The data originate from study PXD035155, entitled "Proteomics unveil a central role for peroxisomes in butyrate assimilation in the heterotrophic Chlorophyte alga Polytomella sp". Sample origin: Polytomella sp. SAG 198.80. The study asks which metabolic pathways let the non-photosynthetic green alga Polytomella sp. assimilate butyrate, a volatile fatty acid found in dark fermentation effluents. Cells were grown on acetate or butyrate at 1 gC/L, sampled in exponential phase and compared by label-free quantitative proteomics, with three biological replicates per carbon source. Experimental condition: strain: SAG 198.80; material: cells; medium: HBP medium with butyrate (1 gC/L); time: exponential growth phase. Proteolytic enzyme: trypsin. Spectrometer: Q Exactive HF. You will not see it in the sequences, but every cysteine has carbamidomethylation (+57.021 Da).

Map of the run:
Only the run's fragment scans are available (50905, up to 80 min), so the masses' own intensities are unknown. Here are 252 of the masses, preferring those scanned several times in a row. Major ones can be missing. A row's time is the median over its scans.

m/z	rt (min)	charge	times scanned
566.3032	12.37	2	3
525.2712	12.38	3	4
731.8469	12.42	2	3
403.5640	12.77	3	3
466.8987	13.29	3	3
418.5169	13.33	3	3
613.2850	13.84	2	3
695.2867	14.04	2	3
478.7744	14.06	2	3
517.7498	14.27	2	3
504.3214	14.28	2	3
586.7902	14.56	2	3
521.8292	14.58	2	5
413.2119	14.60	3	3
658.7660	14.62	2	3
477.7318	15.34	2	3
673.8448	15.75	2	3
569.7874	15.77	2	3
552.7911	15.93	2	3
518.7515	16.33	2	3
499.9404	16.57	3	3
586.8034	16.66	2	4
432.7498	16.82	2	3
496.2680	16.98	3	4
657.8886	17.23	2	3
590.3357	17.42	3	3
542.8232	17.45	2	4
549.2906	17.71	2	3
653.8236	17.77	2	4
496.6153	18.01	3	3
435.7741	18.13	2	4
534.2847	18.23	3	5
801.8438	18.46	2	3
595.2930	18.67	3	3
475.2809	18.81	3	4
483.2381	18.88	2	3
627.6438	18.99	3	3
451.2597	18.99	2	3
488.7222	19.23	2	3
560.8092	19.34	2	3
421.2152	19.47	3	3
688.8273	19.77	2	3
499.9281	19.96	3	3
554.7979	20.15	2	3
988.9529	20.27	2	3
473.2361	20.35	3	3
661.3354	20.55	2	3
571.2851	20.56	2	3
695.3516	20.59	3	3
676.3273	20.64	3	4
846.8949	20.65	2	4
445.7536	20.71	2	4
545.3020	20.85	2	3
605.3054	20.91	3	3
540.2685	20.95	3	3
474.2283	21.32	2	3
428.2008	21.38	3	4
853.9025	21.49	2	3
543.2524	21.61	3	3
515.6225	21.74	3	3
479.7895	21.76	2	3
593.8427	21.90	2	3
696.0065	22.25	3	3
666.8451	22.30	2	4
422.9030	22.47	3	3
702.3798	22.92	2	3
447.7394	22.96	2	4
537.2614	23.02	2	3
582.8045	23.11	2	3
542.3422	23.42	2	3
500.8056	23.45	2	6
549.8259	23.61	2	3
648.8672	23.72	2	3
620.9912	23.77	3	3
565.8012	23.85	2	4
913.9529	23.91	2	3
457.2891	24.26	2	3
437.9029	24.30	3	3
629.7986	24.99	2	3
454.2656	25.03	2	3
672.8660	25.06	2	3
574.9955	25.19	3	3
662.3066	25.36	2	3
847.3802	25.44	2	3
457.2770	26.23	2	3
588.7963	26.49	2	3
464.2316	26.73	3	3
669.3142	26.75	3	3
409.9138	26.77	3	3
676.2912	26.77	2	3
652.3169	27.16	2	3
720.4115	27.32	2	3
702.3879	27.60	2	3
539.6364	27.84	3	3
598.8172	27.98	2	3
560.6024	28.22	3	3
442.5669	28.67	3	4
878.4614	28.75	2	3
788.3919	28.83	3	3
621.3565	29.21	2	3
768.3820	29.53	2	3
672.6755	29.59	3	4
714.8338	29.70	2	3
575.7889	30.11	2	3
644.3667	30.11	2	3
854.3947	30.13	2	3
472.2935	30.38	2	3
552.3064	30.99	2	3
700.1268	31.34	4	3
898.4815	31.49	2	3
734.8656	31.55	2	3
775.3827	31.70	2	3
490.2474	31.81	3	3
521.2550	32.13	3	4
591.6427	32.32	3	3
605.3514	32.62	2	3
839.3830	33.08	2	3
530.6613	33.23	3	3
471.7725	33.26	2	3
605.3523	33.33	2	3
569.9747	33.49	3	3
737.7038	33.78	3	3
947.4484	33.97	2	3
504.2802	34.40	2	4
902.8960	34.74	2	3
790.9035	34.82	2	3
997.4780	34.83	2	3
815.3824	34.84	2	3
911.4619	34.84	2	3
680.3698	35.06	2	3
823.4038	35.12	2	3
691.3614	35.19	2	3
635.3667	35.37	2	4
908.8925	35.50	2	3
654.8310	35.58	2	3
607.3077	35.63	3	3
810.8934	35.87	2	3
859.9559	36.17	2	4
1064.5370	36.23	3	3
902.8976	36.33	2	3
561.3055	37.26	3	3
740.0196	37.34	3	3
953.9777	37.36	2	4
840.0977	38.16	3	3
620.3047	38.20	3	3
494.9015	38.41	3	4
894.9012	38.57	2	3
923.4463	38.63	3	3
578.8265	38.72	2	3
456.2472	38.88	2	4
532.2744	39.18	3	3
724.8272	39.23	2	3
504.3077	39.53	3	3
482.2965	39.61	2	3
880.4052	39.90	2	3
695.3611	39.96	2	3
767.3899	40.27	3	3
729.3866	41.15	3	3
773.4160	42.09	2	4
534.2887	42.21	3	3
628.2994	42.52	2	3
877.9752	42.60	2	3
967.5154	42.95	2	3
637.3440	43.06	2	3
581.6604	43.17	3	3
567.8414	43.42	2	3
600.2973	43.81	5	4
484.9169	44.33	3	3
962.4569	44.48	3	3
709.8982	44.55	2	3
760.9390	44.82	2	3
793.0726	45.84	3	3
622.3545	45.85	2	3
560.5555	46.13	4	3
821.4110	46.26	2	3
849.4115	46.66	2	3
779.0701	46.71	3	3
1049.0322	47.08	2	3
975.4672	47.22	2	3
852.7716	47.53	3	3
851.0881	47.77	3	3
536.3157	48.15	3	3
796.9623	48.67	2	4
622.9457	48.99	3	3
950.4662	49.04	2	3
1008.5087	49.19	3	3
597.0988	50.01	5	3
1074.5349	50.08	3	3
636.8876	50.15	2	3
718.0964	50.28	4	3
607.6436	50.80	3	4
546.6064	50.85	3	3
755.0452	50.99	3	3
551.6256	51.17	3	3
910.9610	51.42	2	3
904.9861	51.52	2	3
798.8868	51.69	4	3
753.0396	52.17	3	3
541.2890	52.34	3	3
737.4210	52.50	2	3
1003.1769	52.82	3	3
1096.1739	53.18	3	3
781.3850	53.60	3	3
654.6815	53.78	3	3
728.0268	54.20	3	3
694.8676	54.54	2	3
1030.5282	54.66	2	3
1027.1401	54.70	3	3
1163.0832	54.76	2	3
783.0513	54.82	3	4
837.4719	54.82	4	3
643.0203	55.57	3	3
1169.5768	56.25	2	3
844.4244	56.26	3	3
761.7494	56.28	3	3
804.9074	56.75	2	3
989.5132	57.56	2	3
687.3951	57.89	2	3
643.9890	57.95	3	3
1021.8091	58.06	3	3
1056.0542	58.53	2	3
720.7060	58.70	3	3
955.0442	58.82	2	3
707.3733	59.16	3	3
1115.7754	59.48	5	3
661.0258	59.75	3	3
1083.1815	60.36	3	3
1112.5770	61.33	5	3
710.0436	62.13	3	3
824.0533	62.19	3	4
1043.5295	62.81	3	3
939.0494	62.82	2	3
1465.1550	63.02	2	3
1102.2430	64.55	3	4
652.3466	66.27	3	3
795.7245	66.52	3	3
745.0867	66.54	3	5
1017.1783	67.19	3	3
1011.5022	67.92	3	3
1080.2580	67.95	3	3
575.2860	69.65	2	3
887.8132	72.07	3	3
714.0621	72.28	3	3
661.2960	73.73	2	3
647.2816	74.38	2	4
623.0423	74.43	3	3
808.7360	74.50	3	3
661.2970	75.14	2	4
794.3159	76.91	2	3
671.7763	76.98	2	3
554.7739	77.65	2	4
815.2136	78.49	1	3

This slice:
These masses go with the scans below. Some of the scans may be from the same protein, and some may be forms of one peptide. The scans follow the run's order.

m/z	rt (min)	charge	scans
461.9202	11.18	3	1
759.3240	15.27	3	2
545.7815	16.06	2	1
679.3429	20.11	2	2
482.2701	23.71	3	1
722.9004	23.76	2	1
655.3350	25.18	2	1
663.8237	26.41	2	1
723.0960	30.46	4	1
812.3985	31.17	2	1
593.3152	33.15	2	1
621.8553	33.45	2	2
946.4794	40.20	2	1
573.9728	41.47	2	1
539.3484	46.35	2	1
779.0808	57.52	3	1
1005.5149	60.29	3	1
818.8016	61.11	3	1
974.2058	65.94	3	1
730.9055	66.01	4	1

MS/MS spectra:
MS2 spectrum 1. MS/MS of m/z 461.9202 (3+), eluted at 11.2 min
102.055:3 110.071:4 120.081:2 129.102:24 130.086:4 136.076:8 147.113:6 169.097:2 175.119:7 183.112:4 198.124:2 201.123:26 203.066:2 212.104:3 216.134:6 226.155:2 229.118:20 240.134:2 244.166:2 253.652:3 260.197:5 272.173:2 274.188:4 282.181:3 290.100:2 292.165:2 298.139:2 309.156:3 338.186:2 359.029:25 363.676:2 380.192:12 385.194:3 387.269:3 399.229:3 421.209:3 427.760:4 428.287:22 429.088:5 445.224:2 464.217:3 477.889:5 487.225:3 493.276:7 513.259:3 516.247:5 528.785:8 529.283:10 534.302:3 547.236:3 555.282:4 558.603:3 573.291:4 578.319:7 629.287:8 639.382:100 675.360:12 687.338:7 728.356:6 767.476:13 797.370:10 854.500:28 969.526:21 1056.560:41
Fragment ions: y6 at 639.382, y10 at 1056.560, y8 at 854.500, a2 at 201.123, y1-H2O at 129.102, y4 at 428.287, y9 at 969.526, b2 at 229.118, y7 at 767.476, PNPA internal at 380.192, y10++ iso1 at 529.283, y10++ at 528.785, PNPAL internal at 493.276, y11++ at 578.319, b7-NH3 at 728.356, y1 at 147.113, SK internal at 216.134, y2 at 260.197, y1-NH3 at 130.086, y8++ at 427.760, PN internal at 212.104, PAL internal at 282.181, PNP internal at 309.156, imm. E at 102.055, KP internal at 226.155, SD internal at 203.066, SDS internal at 290.100, PA internal at 169.097, SK-H2O internal at 198.124
Top candidate: VEVSDSKPNPALK, 0.99

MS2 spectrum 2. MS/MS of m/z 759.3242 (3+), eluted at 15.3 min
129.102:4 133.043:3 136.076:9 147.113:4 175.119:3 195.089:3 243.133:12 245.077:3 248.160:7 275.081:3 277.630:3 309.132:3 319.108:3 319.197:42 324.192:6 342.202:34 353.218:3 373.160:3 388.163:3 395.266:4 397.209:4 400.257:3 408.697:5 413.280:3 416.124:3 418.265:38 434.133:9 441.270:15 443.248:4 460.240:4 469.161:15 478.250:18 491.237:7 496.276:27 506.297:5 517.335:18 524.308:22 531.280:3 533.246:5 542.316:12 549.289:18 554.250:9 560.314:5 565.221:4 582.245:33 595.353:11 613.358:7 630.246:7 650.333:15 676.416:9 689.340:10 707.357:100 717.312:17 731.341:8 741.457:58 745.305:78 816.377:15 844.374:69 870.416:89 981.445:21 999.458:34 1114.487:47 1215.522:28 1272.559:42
Fragment ions: y7 at 707.357, y8 at 870.416, b6 at 745.305, b7 at 844.374, y10 at 1114.487, y12 at 1272.559, y9 at 999.458, b5 at 582.245, y11 at 1215.522, y9-H2O at 981.445, y5 at 549.289, y4 at 478.250, a6 at 717.312, b4 at 469.161, y6 at 650.333, a7 at 816.377, y7-H2O at 689.340, imm. Y at 136.076, CGTD internal at 434.133, a5 at 554.250, b11-H2O++ at 630.246, y9-H2O++ at 491.237, y2 at 248.160, y1 at 147.113, y1-H2O at 129.102, b5-NH3 at 565.221, y4-H2O at 460.240, y5-H2O at 531.280, NCI internal at 388.163, b6++ at 373.160, b2 at 195.089, DE internal at 245.077, b3 at 309.132, CGT internal at 319.108, imm. C(cam) at 133.043, NC internal at 275.081
Top candidate: GHNCIYVCGTDEYGTATETK, 0.99

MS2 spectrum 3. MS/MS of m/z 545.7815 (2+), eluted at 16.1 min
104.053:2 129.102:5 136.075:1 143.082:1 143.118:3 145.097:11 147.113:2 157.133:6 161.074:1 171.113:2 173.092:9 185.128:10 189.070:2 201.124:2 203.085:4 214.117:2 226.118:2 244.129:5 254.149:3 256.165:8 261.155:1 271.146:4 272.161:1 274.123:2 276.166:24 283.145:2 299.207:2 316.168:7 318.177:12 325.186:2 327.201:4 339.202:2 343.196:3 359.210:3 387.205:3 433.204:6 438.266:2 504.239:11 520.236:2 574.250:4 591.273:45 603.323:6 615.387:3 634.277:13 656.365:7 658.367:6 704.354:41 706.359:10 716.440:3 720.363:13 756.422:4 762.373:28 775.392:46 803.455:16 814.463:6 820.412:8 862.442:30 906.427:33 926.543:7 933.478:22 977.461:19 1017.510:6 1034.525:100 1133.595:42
Fragment ions: y8 at 775.392, y6 at 591.273, y7 at 704.354, y9 at 906.427, y10 at 977.461, y3 at 318.177, y5 at 504.239, b2 at 185.128, b3 at 316.168, a2 at 157.133, y4 at 433.204, y1-H2O at 129.102, y2-NH3 at 244.129, y6-NH3 at 574.250, b4 at 387.205, AISA internal at 343.196, AIS-H2O internal at 254.149, a4 at 359.210, imm. M at 104.053, y1 at 147.113, AMA internal at 274.123, y2 at 261.155, AIS internal at 272.161
Top candidate: LAMAISADGNK, 0.99

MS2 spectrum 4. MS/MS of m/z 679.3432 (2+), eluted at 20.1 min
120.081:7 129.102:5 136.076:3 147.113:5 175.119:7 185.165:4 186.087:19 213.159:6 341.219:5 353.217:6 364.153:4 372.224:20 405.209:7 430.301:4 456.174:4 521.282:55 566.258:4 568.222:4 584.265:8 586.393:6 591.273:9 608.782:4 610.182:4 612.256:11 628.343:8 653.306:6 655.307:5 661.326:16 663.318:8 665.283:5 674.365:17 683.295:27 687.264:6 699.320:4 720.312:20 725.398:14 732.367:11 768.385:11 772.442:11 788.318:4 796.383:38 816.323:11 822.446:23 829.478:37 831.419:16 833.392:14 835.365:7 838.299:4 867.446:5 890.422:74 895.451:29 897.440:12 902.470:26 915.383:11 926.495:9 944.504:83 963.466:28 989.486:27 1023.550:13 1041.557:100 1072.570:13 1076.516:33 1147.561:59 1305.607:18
Fragment ions: y11 at 1041.557, y10 at 944.504, y11++ at 521.282, y9 at 829.478, b2 at 186.087, y11-H2O at 1023.550, y10-H2O at 926.495, y6 at 586.393, y1 at 147.113, y1-H2O at 129.102, GVAL internal at 341.219, y4 at 430.301, b6-H2O at 568.222, PN(deam)GGE internal at 456.174
Top candidate: ANMPN(deam)GGEGVALVK, 0.80

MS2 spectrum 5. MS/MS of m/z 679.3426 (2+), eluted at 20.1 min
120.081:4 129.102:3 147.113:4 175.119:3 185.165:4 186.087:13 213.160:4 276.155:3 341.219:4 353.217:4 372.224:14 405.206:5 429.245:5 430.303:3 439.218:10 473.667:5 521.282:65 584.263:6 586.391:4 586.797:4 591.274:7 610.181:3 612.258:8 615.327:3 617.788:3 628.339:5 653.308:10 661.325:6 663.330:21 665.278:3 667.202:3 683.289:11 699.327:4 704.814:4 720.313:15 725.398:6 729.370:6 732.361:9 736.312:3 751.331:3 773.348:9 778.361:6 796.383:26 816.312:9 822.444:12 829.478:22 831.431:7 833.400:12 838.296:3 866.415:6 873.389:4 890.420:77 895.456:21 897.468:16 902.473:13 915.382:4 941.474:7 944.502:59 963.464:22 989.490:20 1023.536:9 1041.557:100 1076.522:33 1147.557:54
Fragment ions: y11 at 1041.557, y11++ at 521.282, y10 at 944.502, y9 at 829.478, b2 at 186.087, GVAL internal at 341.219, y6 at 586.391, y12++ at 586.797, y1 at 147.113, y4 at 430.303, y1-H2O at 129.102
Top candidate: ANMPN(deam)GGEGVALVK, 0.99

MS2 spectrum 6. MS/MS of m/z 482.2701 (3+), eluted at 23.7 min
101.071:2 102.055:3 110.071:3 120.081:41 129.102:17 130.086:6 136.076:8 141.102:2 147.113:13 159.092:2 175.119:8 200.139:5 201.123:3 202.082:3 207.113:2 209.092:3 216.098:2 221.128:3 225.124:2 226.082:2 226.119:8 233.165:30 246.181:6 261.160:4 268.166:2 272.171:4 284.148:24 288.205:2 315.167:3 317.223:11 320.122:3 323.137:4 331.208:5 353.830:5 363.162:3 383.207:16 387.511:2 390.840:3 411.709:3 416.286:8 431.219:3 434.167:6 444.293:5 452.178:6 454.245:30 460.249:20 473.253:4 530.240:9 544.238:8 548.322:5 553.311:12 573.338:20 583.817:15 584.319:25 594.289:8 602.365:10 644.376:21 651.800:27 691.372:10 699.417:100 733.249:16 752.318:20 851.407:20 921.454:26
Fragment ions: y6 at 699.417, imm. F at 120.081, a2 at 233.165, PWVA internal at 454.245, y1-H2O at 129.102, PWV internal at 383.207, y10-H2O++ at 583.817, y1 at 147.113, PWVAV internal at 553.311, y5 at 602.365, y4 at 416.286, y1-NH3 at 130.086, y2 at 246.181, b2 at 261.160, imm. W at 159.092, imm. Q at 101.071
Top candidate: FLQDNKPWVAVK, 0.99

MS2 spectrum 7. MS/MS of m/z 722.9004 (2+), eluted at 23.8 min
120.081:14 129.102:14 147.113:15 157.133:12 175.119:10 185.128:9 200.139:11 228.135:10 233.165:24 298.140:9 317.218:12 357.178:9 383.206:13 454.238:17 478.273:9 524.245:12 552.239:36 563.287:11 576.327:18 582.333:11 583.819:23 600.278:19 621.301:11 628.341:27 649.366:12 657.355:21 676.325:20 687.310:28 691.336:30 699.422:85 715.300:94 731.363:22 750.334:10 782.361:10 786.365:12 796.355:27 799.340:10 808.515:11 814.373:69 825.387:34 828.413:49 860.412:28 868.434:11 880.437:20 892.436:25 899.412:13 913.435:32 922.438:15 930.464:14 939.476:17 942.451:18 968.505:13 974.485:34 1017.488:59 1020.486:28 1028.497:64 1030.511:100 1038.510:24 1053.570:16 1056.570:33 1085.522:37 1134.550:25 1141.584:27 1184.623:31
Fragment ions: y6 at 699.422, y9 at 1056.570, y10 at 1184.623, a2 at 233.165, y10-H2O++ at 583.819, b5-H2O at 600.278, y1 at 147.113, y1-H2O at 129.102, imm. F at 120.081, y3 at 317.218, y11++ at 649.366
Top candidate: FLQDNKPWVAVK, 0.99

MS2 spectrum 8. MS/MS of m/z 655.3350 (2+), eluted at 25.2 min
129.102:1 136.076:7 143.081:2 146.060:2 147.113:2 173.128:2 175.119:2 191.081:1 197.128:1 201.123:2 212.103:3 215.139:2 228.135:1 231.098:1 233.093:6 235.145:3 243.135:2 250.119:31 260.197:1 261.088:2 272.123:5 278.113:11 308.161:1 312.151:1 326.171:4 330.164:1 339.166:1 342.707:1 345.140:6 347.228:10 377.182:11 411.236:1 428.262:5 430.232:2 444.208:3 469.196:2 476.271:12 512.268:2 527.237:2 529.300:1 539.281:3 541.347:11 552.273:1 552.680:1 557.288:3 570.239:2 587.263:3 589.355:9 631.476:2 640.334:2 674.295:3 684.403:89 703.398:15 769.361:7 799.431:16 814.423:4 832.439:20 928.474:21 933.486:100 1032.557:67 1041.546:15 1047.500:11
Fragment ions: y8 at 933.486, y9 at 1032.557, a2 at 250.119, y7 at 832.439, y6 at 703.398, y4 at 476.271, b3 at 377.182, b2 at 278.113, y3 at 347.228, y5 at 589.355, imm. Y at 136.076, TEN internal at 345.140, y7-H2O at 814.423, VTEN internal at 444.208, VT internal at 201.123, y1 at 147.113, IE internal at 243.135, b2-NH3 at 261.088, IE-CO internal at 215.139, VT-CO internal at 173.128, y1-H2O at 129.102, NI internal at 228.135, TE internal at 231.098, VTE internal at 330.164, y2 at 260.197
Top candidate: NYVTENIESIK, 0.99

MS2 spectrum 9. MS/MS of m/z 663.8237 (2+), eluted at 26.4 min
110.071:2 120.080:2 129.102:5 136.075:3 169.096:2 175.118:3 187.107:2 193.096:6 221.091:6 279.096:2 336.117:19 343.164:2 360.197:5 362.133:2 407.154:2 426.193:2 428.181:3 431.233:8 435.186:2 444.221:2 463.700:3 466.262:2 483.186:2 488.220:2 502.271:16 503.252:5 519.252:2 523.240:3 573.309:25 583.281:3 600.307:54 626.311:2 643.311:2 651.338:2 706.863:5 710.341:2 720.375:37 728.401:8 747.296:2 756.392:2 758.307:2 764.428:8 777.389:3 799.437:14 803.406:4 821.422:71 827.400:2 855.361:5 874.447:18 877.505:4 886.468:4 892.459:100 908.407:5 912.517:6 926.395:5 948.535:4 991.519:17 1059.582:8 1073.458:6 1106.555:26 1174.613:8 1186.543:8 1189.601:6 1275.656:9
Fragment ions: y10 at 892.459, y9 at 821.422, y8 at 720.375, y12 at 1106.555, y7 at 573.309, b3 at 336.117, y10-H2O at 874.447, y11 at 991.519, y6 at 502.271, y5 at 431.233, a2 at 193.096, b2 at 221.091, y4 at 360.197, y9-H2O at 803.406, imm. Y at 136.075, y1 at 175.118, YD internal at 279.096, b4 at 435.186, imm. F at 120.080, y13-H2O++ at 626.311
Top candidate: GYDVATFAAAGAGR, 0.99

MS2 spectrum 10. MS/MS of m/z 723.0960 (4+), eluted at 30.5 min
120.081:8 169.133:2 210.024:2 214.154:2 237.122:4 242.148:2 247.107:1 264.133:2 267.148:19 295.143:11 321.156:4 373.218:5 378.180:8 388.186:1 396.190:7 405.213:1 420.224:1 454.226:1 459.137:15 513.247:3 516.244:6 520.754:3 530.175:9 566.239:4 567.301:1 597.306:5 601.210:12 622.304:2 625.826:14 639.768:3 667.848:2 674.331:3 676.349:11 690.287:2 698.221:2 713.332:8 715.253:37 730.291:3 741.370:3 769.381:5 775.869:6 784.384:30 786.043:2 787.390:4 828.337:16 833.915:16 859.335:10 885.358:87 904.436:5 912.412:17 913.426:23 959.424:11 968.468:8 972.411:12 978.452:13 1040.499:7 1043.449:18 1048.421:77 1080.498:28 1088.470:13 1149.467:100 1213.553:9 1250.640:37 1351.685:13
Fragment ions: y11 at 1250.640, y14++ at 784.384, y19++ at 1080.498, y8 at 912.412, y15++ at 833.915, y11++ at 625.826, y12 at 1351.685, y17++ at 978.452, y12++ at 676.349, imm. F at 120.081, y9 at 1040.499, y14-NH3++ at 775.869, b4-H2O at 516.244, b7-H2O at 769.381, y5 at 597.306, y3 at 373.218, b7 at 787.390, y9++ at 520.754, y21+++ at 786.043, a2 at 264.133, PVGFEC internal at 690.287, b3 at 405.213, b3-NH3 at 388.186
Top candidate: QYLEPVGFECVSETPLKEGESHPTR, 0.99

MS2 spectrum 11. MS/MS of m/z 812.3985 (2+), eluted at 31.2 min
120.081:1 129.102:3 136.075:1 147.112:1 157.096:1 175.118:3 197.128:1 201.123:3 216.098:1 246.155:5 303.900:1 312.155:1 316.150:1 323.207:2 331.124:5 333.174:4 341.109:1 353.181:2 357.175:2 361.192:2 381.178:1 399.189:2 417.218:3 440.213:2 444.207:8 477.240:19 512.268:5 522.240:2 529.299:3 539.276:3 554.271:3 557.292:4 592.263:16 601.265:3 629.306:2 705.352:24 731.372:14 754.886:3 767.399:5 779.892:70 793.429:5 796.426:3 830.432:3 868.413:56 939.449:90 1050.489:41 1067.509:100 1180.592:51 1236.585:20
Fragment ions: y9 at 1067.509, y8 at 939.449, y7 at 868.413, y10 at 1180.592, y9-NH3 at 1050.489, y6 at 705.352, y4 at 477.240, y5 at 592.263, b4 at 444.207, SDQ internal at 331.124, b5 at 557.292, a5 at 529.299, y1 at 175.118, b2 at 201.123, b5-H2O at 539.276, DQL internal at 357.175, b3 at 316.150, imm. Y at 136.075, NT internal at 216.098
Top candidate: LSDQLQAYIDNTSR, 0.99

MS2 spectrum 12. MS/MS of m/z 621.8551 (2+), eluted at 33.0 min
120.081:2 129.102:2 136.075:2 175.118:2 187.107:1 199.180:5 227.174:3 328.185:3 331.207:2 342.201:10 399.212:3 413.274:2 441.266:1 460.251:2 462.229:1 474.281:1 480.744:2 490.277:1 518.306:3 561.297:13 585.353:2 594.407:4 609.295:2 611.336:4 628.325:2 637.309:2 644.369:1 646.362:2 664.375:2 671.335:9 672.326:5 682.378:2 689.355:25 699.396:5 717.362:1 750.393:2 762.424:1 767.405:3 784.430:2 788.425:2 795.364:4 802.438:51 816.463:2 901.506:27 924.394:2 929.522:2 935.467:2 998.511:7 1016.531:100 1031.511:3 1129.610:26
Fragment ions: y9 at 1016.531, y7 at 802.438, y8 at 901.506, y10 at 1129.610, y6 at 689.355, y5 at 561.297, b3 at 342.201, a2 at 199.180, y6-NH3 at 672.326, LDV internal at 328.185, b2 at 227.174, y7-H2O at 784.430, y1 at 175.118, y3 at 331.207, y4 at 460.251, a4 at 413.274, b4 at 441.266
Top candidate: ILDVLQTEVGR, 0.99

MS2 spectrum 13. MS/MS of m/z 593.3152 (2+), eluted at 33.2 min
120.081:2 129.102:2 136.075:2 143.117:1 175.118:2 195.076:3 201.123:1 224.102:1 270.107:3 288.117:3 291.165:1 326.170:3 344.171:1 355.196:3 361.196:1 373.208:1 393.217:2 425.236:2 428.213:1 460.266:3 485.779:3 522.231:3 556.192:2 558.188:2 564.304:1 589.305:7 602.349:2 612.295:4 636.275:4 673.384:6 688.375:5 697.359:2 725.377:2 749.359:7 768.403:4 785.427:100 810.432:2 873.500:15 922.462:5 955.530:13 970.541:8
Fragment ions: y6 at 785.427, y8 at 955.530, y4 at 589.305, y5 at 688.375, y6-NH3 at 768.403, PVE internal at 326.170, b3 at 288.117, y3 at 460.266, b3-H2O at 270.107, PVEV internal at 425.236, y1 at 175.118, y6++ at 393.217, y2 at 361.196, y2-NH3 at 344.171
Top candidate: ETGIPVEVWR, 0.99

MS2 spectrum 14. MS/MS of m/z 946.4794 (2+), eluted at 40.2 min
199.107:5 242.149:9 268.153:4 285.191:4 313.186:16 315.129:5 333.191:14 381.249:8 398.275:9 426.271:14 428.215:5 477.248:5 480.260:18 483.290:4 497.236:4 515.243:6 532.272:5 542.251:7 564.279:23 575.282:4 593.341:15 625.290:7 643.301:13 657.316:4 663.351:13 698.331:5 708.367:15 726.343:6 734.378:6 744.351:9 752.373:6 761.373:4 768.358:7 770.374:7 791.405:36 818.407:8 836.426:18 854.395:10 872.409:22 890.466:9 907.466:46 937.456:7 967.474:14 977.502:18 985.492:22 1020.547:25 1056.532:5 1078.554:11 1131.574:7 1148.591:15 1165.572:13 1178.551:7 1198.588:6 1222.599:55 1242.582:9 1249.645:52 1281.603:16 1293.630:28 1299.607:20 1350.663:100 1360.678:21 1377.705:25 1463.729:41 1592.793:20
Fragment ions: y10 at 1249.645, y7 at 907.466, y11 at 1377.705, y8 at 1020.547, b9 at 985.492, b8 at 872.409, y11-NH3 at 1360.678, b12 at 1299.607, y13 at 1592.793, y3 at 480.260, y6 at 836.426, QIA internal at 313.186, b12-H2O at 1281.603, y5 at 708.367, y9 at 1148.591, y4 at 593.341, b9-H2O at 967.474, y2 at 333.191, b6 at 643.301, b8-H2O at 854.395, QI internal at 242.149, b7 at 744.351, y6-H2O at 818.407, b6-H2O at 625.290, y9-NH3 at 1131.574, PTSQQ internal at 542.251, b7-H2O at 726.343, b5 at 515.243, b10 at 1056.532, b2 at 199.107, AQD internal at 315.129, IAQD internal at 428.215, b5-H2O at 497.236
Top candidate: TPTSQQTQIAQDIFWK, 0.98

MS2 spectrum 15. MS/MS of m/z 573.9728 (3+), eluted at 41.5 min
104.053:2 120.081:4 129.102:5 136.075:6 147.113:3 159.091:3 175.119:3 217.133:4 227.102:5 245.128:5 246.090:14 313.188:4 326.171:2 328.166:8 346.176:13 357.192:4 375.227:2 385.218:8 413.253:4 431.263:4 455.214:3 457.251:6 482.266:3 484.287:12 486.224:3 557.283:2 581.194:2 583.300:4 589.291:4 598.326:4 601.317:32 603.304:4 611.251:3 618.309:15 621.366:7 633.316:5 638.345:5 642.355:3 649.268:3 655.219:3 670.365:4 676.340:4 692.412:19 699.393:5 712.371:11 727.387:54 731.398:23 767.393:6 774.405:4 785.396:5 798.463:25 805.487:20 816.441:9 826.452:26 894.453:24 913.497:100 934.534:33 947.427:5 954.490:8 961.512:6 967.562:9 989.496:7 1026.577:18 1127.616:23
Fragment ions: b6 at 727.387, b7 at 826.452, a7 at 798.463, y7 at 894.453, y6 at 731.398, y5 at 618.309, b4 at 484.287, b3 at 385.218, imm. Y at 136.075, a6 at 699.393, y1-H2O at 129.102, y6-H2O++ at 357.192, b5 at 670.365, y1 at 147.113, imm. W at 159.091, y3 at 375.227
Top candidate: RLDVWGVYLDQEVK, 0.99

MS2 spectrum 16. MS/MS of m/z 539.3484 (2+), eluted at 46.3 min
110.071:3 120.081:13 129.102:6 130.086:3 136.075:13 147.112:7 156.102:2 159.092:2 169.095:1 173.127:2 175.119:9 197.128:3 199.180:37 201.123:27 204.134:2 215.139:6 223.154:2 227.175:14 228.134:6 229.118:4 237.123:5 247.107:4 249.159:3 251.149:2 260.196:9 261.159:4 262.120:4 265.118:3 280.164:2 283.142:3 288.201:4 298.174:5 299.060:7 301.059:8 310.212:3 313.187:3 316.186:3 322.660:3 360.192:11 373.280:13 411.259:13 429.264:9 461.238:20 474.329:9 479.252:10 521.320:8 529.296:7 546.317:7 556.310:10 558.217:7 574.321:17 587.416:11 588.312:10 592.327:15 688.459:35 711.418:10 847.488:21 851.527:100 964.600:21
Fragment ions: y7 at 851.527, a2 at 199.180, y6 at 688.459, y8 at 964.600, b2 at 227.175, y3 at 373.280, imm. Y at 136.075, y5 at 587.416, YTLT internal at 479.252, y4 at 474.329, y2 at 260.196, y1 at 147.112, TL internal at 215.139, y1-H2O at 129.102, TLT-H2O internal at 298.174, YT-CO internal at 237.123, YT-H2O internal at 247.107, TL-H2O internal at 197.128, y1-NH3 at 130.086, TLT internal at 316.186, YT internal at 265.118
Top candidate: LLYTLTLLK, 0.99

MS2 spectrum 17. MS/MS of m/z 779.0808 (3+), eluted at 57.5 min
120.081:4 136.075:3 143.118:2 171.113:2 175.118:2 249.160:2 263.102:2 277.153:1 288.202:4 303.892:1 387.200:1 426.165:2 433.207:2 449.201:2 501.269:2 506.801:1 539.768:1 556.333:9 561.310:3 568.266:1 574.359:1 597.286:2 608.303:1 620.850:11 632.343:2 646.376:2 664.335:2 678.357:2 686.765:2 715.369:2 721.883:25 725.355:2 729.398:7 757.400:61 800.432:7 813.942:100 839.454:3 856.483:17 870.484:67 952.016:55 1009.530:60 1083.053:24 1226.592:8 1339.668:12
Fragment ions: y15++ at 813.942, y16++ at 870.484, y14++ at 757.400, y18++ at 1009.530, y17++ at 952.016, y13++ at 721.883, y19++ at 1083.053, y8 at 856.483, y11++ at 620.850, y10++ at 556.333, y2 at 288.202, imm. F at 120.081, y8-NH3 at 839.454, imm. Y at 136.075, FDY internal at 426.165, YL-CO internal at 249.160, a2 at 143.118, FD internal at 263.102, y1 at 175.118, b4 at 433.207, b2 at 171.113, YL internal at 277.153, y9++ at 506.801
Top candidate: GLFDYLIASDEVRPLSAAELR, 0.99

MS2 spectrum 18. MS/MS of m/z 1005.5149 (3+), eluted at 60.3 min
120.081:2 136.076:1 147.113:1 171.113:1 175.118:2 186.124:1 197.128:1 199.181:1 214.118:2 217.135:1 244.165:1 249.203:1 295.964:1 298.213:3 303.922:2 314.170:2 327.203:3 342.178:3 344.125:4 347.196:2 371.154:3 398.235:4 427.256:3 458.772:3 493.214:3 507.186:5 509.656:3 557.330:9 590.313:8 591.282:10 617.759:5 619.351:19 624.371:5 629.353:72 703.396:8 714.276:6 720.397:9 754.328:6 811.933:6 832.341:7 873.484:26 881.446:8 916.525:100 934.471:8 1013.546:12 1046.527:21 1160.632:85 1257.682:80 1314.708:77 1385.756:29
Fragment ions: y8 at 916.525, y10 at 1160.632, y11 at 1257.682, y12 at 1314.708, y11++ at 629.353, y13 at 1385.756, b9 at 1046.527, y5 at 619.351, y6 at 720.397, b6 at 703.396, YPMD internal at 507.186, PMD internal at 344.125, b3 at 298.213, PPF internal at 342.178, LALE internal at 427.256, DPSA internal at 371.154, y8++ at 458.772, y1 at 175.118, imm. F at 120.081, ALE internal at 314.170, VN internal at 214.118, PV internal at 197.128, imm. Y at 136.076, VN-CO internal at 186.124, a2 at 199.181
Top candidate: LLALEYPMDPSADVNAGPPFPVTPALYR, 0.90

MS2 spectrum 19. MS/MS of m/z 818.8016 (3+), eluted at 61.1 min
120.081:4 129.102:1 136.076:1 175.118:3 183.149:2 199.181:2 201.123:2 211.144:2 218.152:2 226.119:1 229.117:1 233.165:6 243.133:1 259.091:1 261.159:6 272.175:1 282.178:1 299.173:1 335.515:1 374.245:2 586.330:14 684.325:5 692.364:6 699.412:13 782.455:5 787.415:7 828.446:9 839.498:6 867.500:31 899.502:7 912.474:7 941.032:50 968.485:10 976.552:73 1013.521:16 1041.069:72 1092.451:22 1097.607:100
Fragment ions: y20++ at 1097.607, y18++ at 976.552, y19++ at 1041.069, y17++ at 941.032, y16++ at 867.500, y9 at 1013.521, y5 at 586.330, y6 at 699.412, y7 at 828.446, y8 at 899.502, a2 at 233.165, b2 at 261.159, y14++ at 782.455, imm. F at 120.081, y1 at 175.118, LP internal at 211.144, LP-CO internal at 183.149, b3 at 374.245, LNA internal at 299.173, LE internal at 243.133, PAL internal at 282.178
Top candidate: LFLEAFGIRPALLNAELPLNSR, 0.99

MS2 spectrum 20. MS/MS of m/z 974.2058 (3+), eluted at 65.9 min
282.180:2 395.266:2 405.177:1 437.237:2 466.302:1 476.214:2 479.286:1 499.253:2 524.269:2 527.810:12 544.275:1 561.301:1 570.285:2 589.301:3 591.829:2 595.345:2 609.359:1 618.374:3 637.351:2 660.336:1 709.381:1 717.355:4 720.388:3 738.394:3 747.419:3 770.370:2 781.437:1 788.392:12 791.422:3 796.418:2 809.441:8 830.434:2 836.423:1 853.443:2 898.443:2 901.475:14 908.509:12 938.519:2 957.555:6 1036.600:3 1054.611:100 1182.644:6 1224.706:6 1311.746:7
Fragment ions: y10 at 1054.611, b9 at 901.475, y10++ at 527.810, b8 at 788.392, y13 at 1311.746, b12 at 1182.644, y9 at 957.555, y12 at 1224.706, b7 at 717.355, y6 at 618.374, y7 at 747.419, b6 at 589.301, y10-H2O at 1036.600, b8-H2O at 770.370, AIP internal at 282.180, PPIESL internal at 637.351, PIALAE internal at 595.345, PPIE internal at 437.237, b5 at 476.214, PPIES internal at 524.269, AIPI internal at 395.266, PIALA internal at 466.302, y9++ at 479.286, b4 at 405.177, a6 at 561.301
Top candidate: AFADALQAIPIALAENSGLPPIESLTAVK, 0.90

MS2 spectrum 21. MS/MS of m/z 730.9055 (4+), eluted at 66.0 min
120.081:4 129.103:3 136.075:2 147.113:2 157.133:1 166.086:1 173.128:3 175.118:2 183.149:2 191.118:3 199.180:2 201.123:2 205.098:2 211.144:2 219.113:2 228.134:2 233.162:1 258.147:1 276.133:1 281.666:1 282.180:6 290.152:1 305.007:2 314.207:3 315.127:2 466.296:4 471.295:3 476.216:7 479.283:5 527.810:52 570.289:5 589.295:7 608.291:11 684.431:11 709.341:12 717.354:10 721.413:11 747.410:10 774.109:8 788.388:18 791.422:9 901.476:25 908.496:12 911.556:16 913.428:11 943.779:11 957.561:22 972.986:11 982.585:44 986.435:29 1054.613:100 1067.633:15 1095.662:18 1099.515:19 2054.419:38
Same neutral mass as scan 20, in a different charge state and at about the same time. The peaks in common include scan 20's b6, b7, b8, b9, y9, y9++, y10 and y10++.
Fragment ions: y10 at 1054.613, y10++ at 527.810, b9 at 901.476, y9 at 957.561, b8 at 788.388, b7 at 717.354, b6 at 589.295, b5 at 476.216, AIP internal at 282.180, y9++ at 479.283, imm. F at 120.081, a2 at 191.118, y1-H2O at 129.103, AEN internal at 315.127, IP-CO internal at 183.149, y4-NH3++ at 201.123, y1 at 147.113, b2 at 219.113, IP internal at 211.144, b3 at 290.152
Top candidate: AFADALQAIPIALAENSGLPPIESLTAVK, 0.90

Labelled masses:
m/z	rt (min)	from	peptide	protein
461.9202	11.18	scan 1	VEVSDSKPNPALK	methionine--tRNA ligase (A0A7S0UYL9)
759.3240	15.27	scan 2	GHNCIYVCGTDEYGTATETK	methionine--tRNA ligase (A0A7S0UYL9)
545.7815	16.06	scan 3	LAMAISADGNK	methionine--tRNA ligase (A0A7S0UYL9)
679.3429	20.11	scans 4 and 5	ANMPN(deam)GGEGVALVK	Thiopurine S-methyltransferase (A0A6U0VE35)
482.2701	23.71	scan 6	FLQDNKPWVAVK	methionine--tRNA ligase (A0A7S0UYL9)
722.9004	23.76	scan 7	FLQDNKPWVAVK	methionine--tRNA ligase (A0A7S0UYL9)
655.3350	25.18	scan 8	NYVTENIESIK	Thiopurine S-methyltransferase (A0A6U0VE35)
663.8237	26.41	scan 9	GYDVATFAAAGAGR	Thiopurine S-methyltransferase (A0A6U0VE35)
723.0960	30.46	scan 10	QYLEPVGFECVSETPLKEGESHPTR	Thiopurine S-methyltransferase (A0A6U0VE35)
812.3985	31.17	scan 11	LSDQLQAYIDNTSR	methionine--tRNA ligase (A0A7S0UYL9)
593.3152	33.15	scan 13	ETGIPVEVWR	methionine--tRNA ligase (A0A7S0UYL9)
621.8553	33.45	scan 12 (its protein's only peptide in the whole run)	ILDVLQTEVGR	Sulfate-binding protein (A0A7S0VE21) (rests on one peptide)
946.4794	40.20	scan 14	TPTSQQTQIAQDIFWK	methionine--tRNA ligase (A0A7S0UYL9)
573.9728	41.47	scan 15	RLDVWGVYLDQEVK	Suppressor of forked domain-containing protein (A0A7S0UYL4)
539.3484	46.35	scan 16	LLYTLTLLK	RNA helicase (A0A7S0VAG7)
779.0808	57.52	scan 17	GLFDYLIASDEVRPLSAAELR	RNA helicase (A0A7S0VAG7)
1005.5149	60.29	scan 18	LLALEYPMDPSADVNAGPPFPVTPALYR	Thiopurine S-methyltransferase (A0A6U0VE35)
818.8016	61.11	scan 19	LFLEAFGIRPALLNAELPLNSR	RNA helicase (A0A7S0VAG7)
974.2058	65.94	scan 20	AFADALQAIPIALAENSGLPPIESLTAVK	Uncharacterized protein (A0A7S0UKN2)
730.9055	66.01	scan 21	AFADALQAIPIALAENSGLPPIESLTAVK	Uncharacterized protein (A0A7S0UKN2)

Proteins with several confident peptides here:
- Scans 1, 2, 3, 6, 7, 11, 13 and 14: 7 peptides of methionine--tRNA ligase (PPAR00522_LOCUS8870, A0A7S0UYL9, Polytomella parva). These scans cover residues 27-39, 84-103, 139-154, 239-252, 391-400 and 491-513 of its 530 residues.
- Scans 5, 8, 9, 10 and 18: 5 peptides of Thiopurine S-methyltransferase (PPAR00522_LOCUS8083, A0A6U0VE35, Polytomella parva). These scans cover residues 94-104, 116-129, 154-167 and 215-267 of its 279 residues. Scan 4 may belong here too.
- Scans 16, 17 and 19: 3 peptides of RNA helicase (PPAR00522_LOCUS13759, A0A7S0VAG7, Polytomella parva). These scans cover residues 251-259, 282-303 and 313-333 of its 447 residues.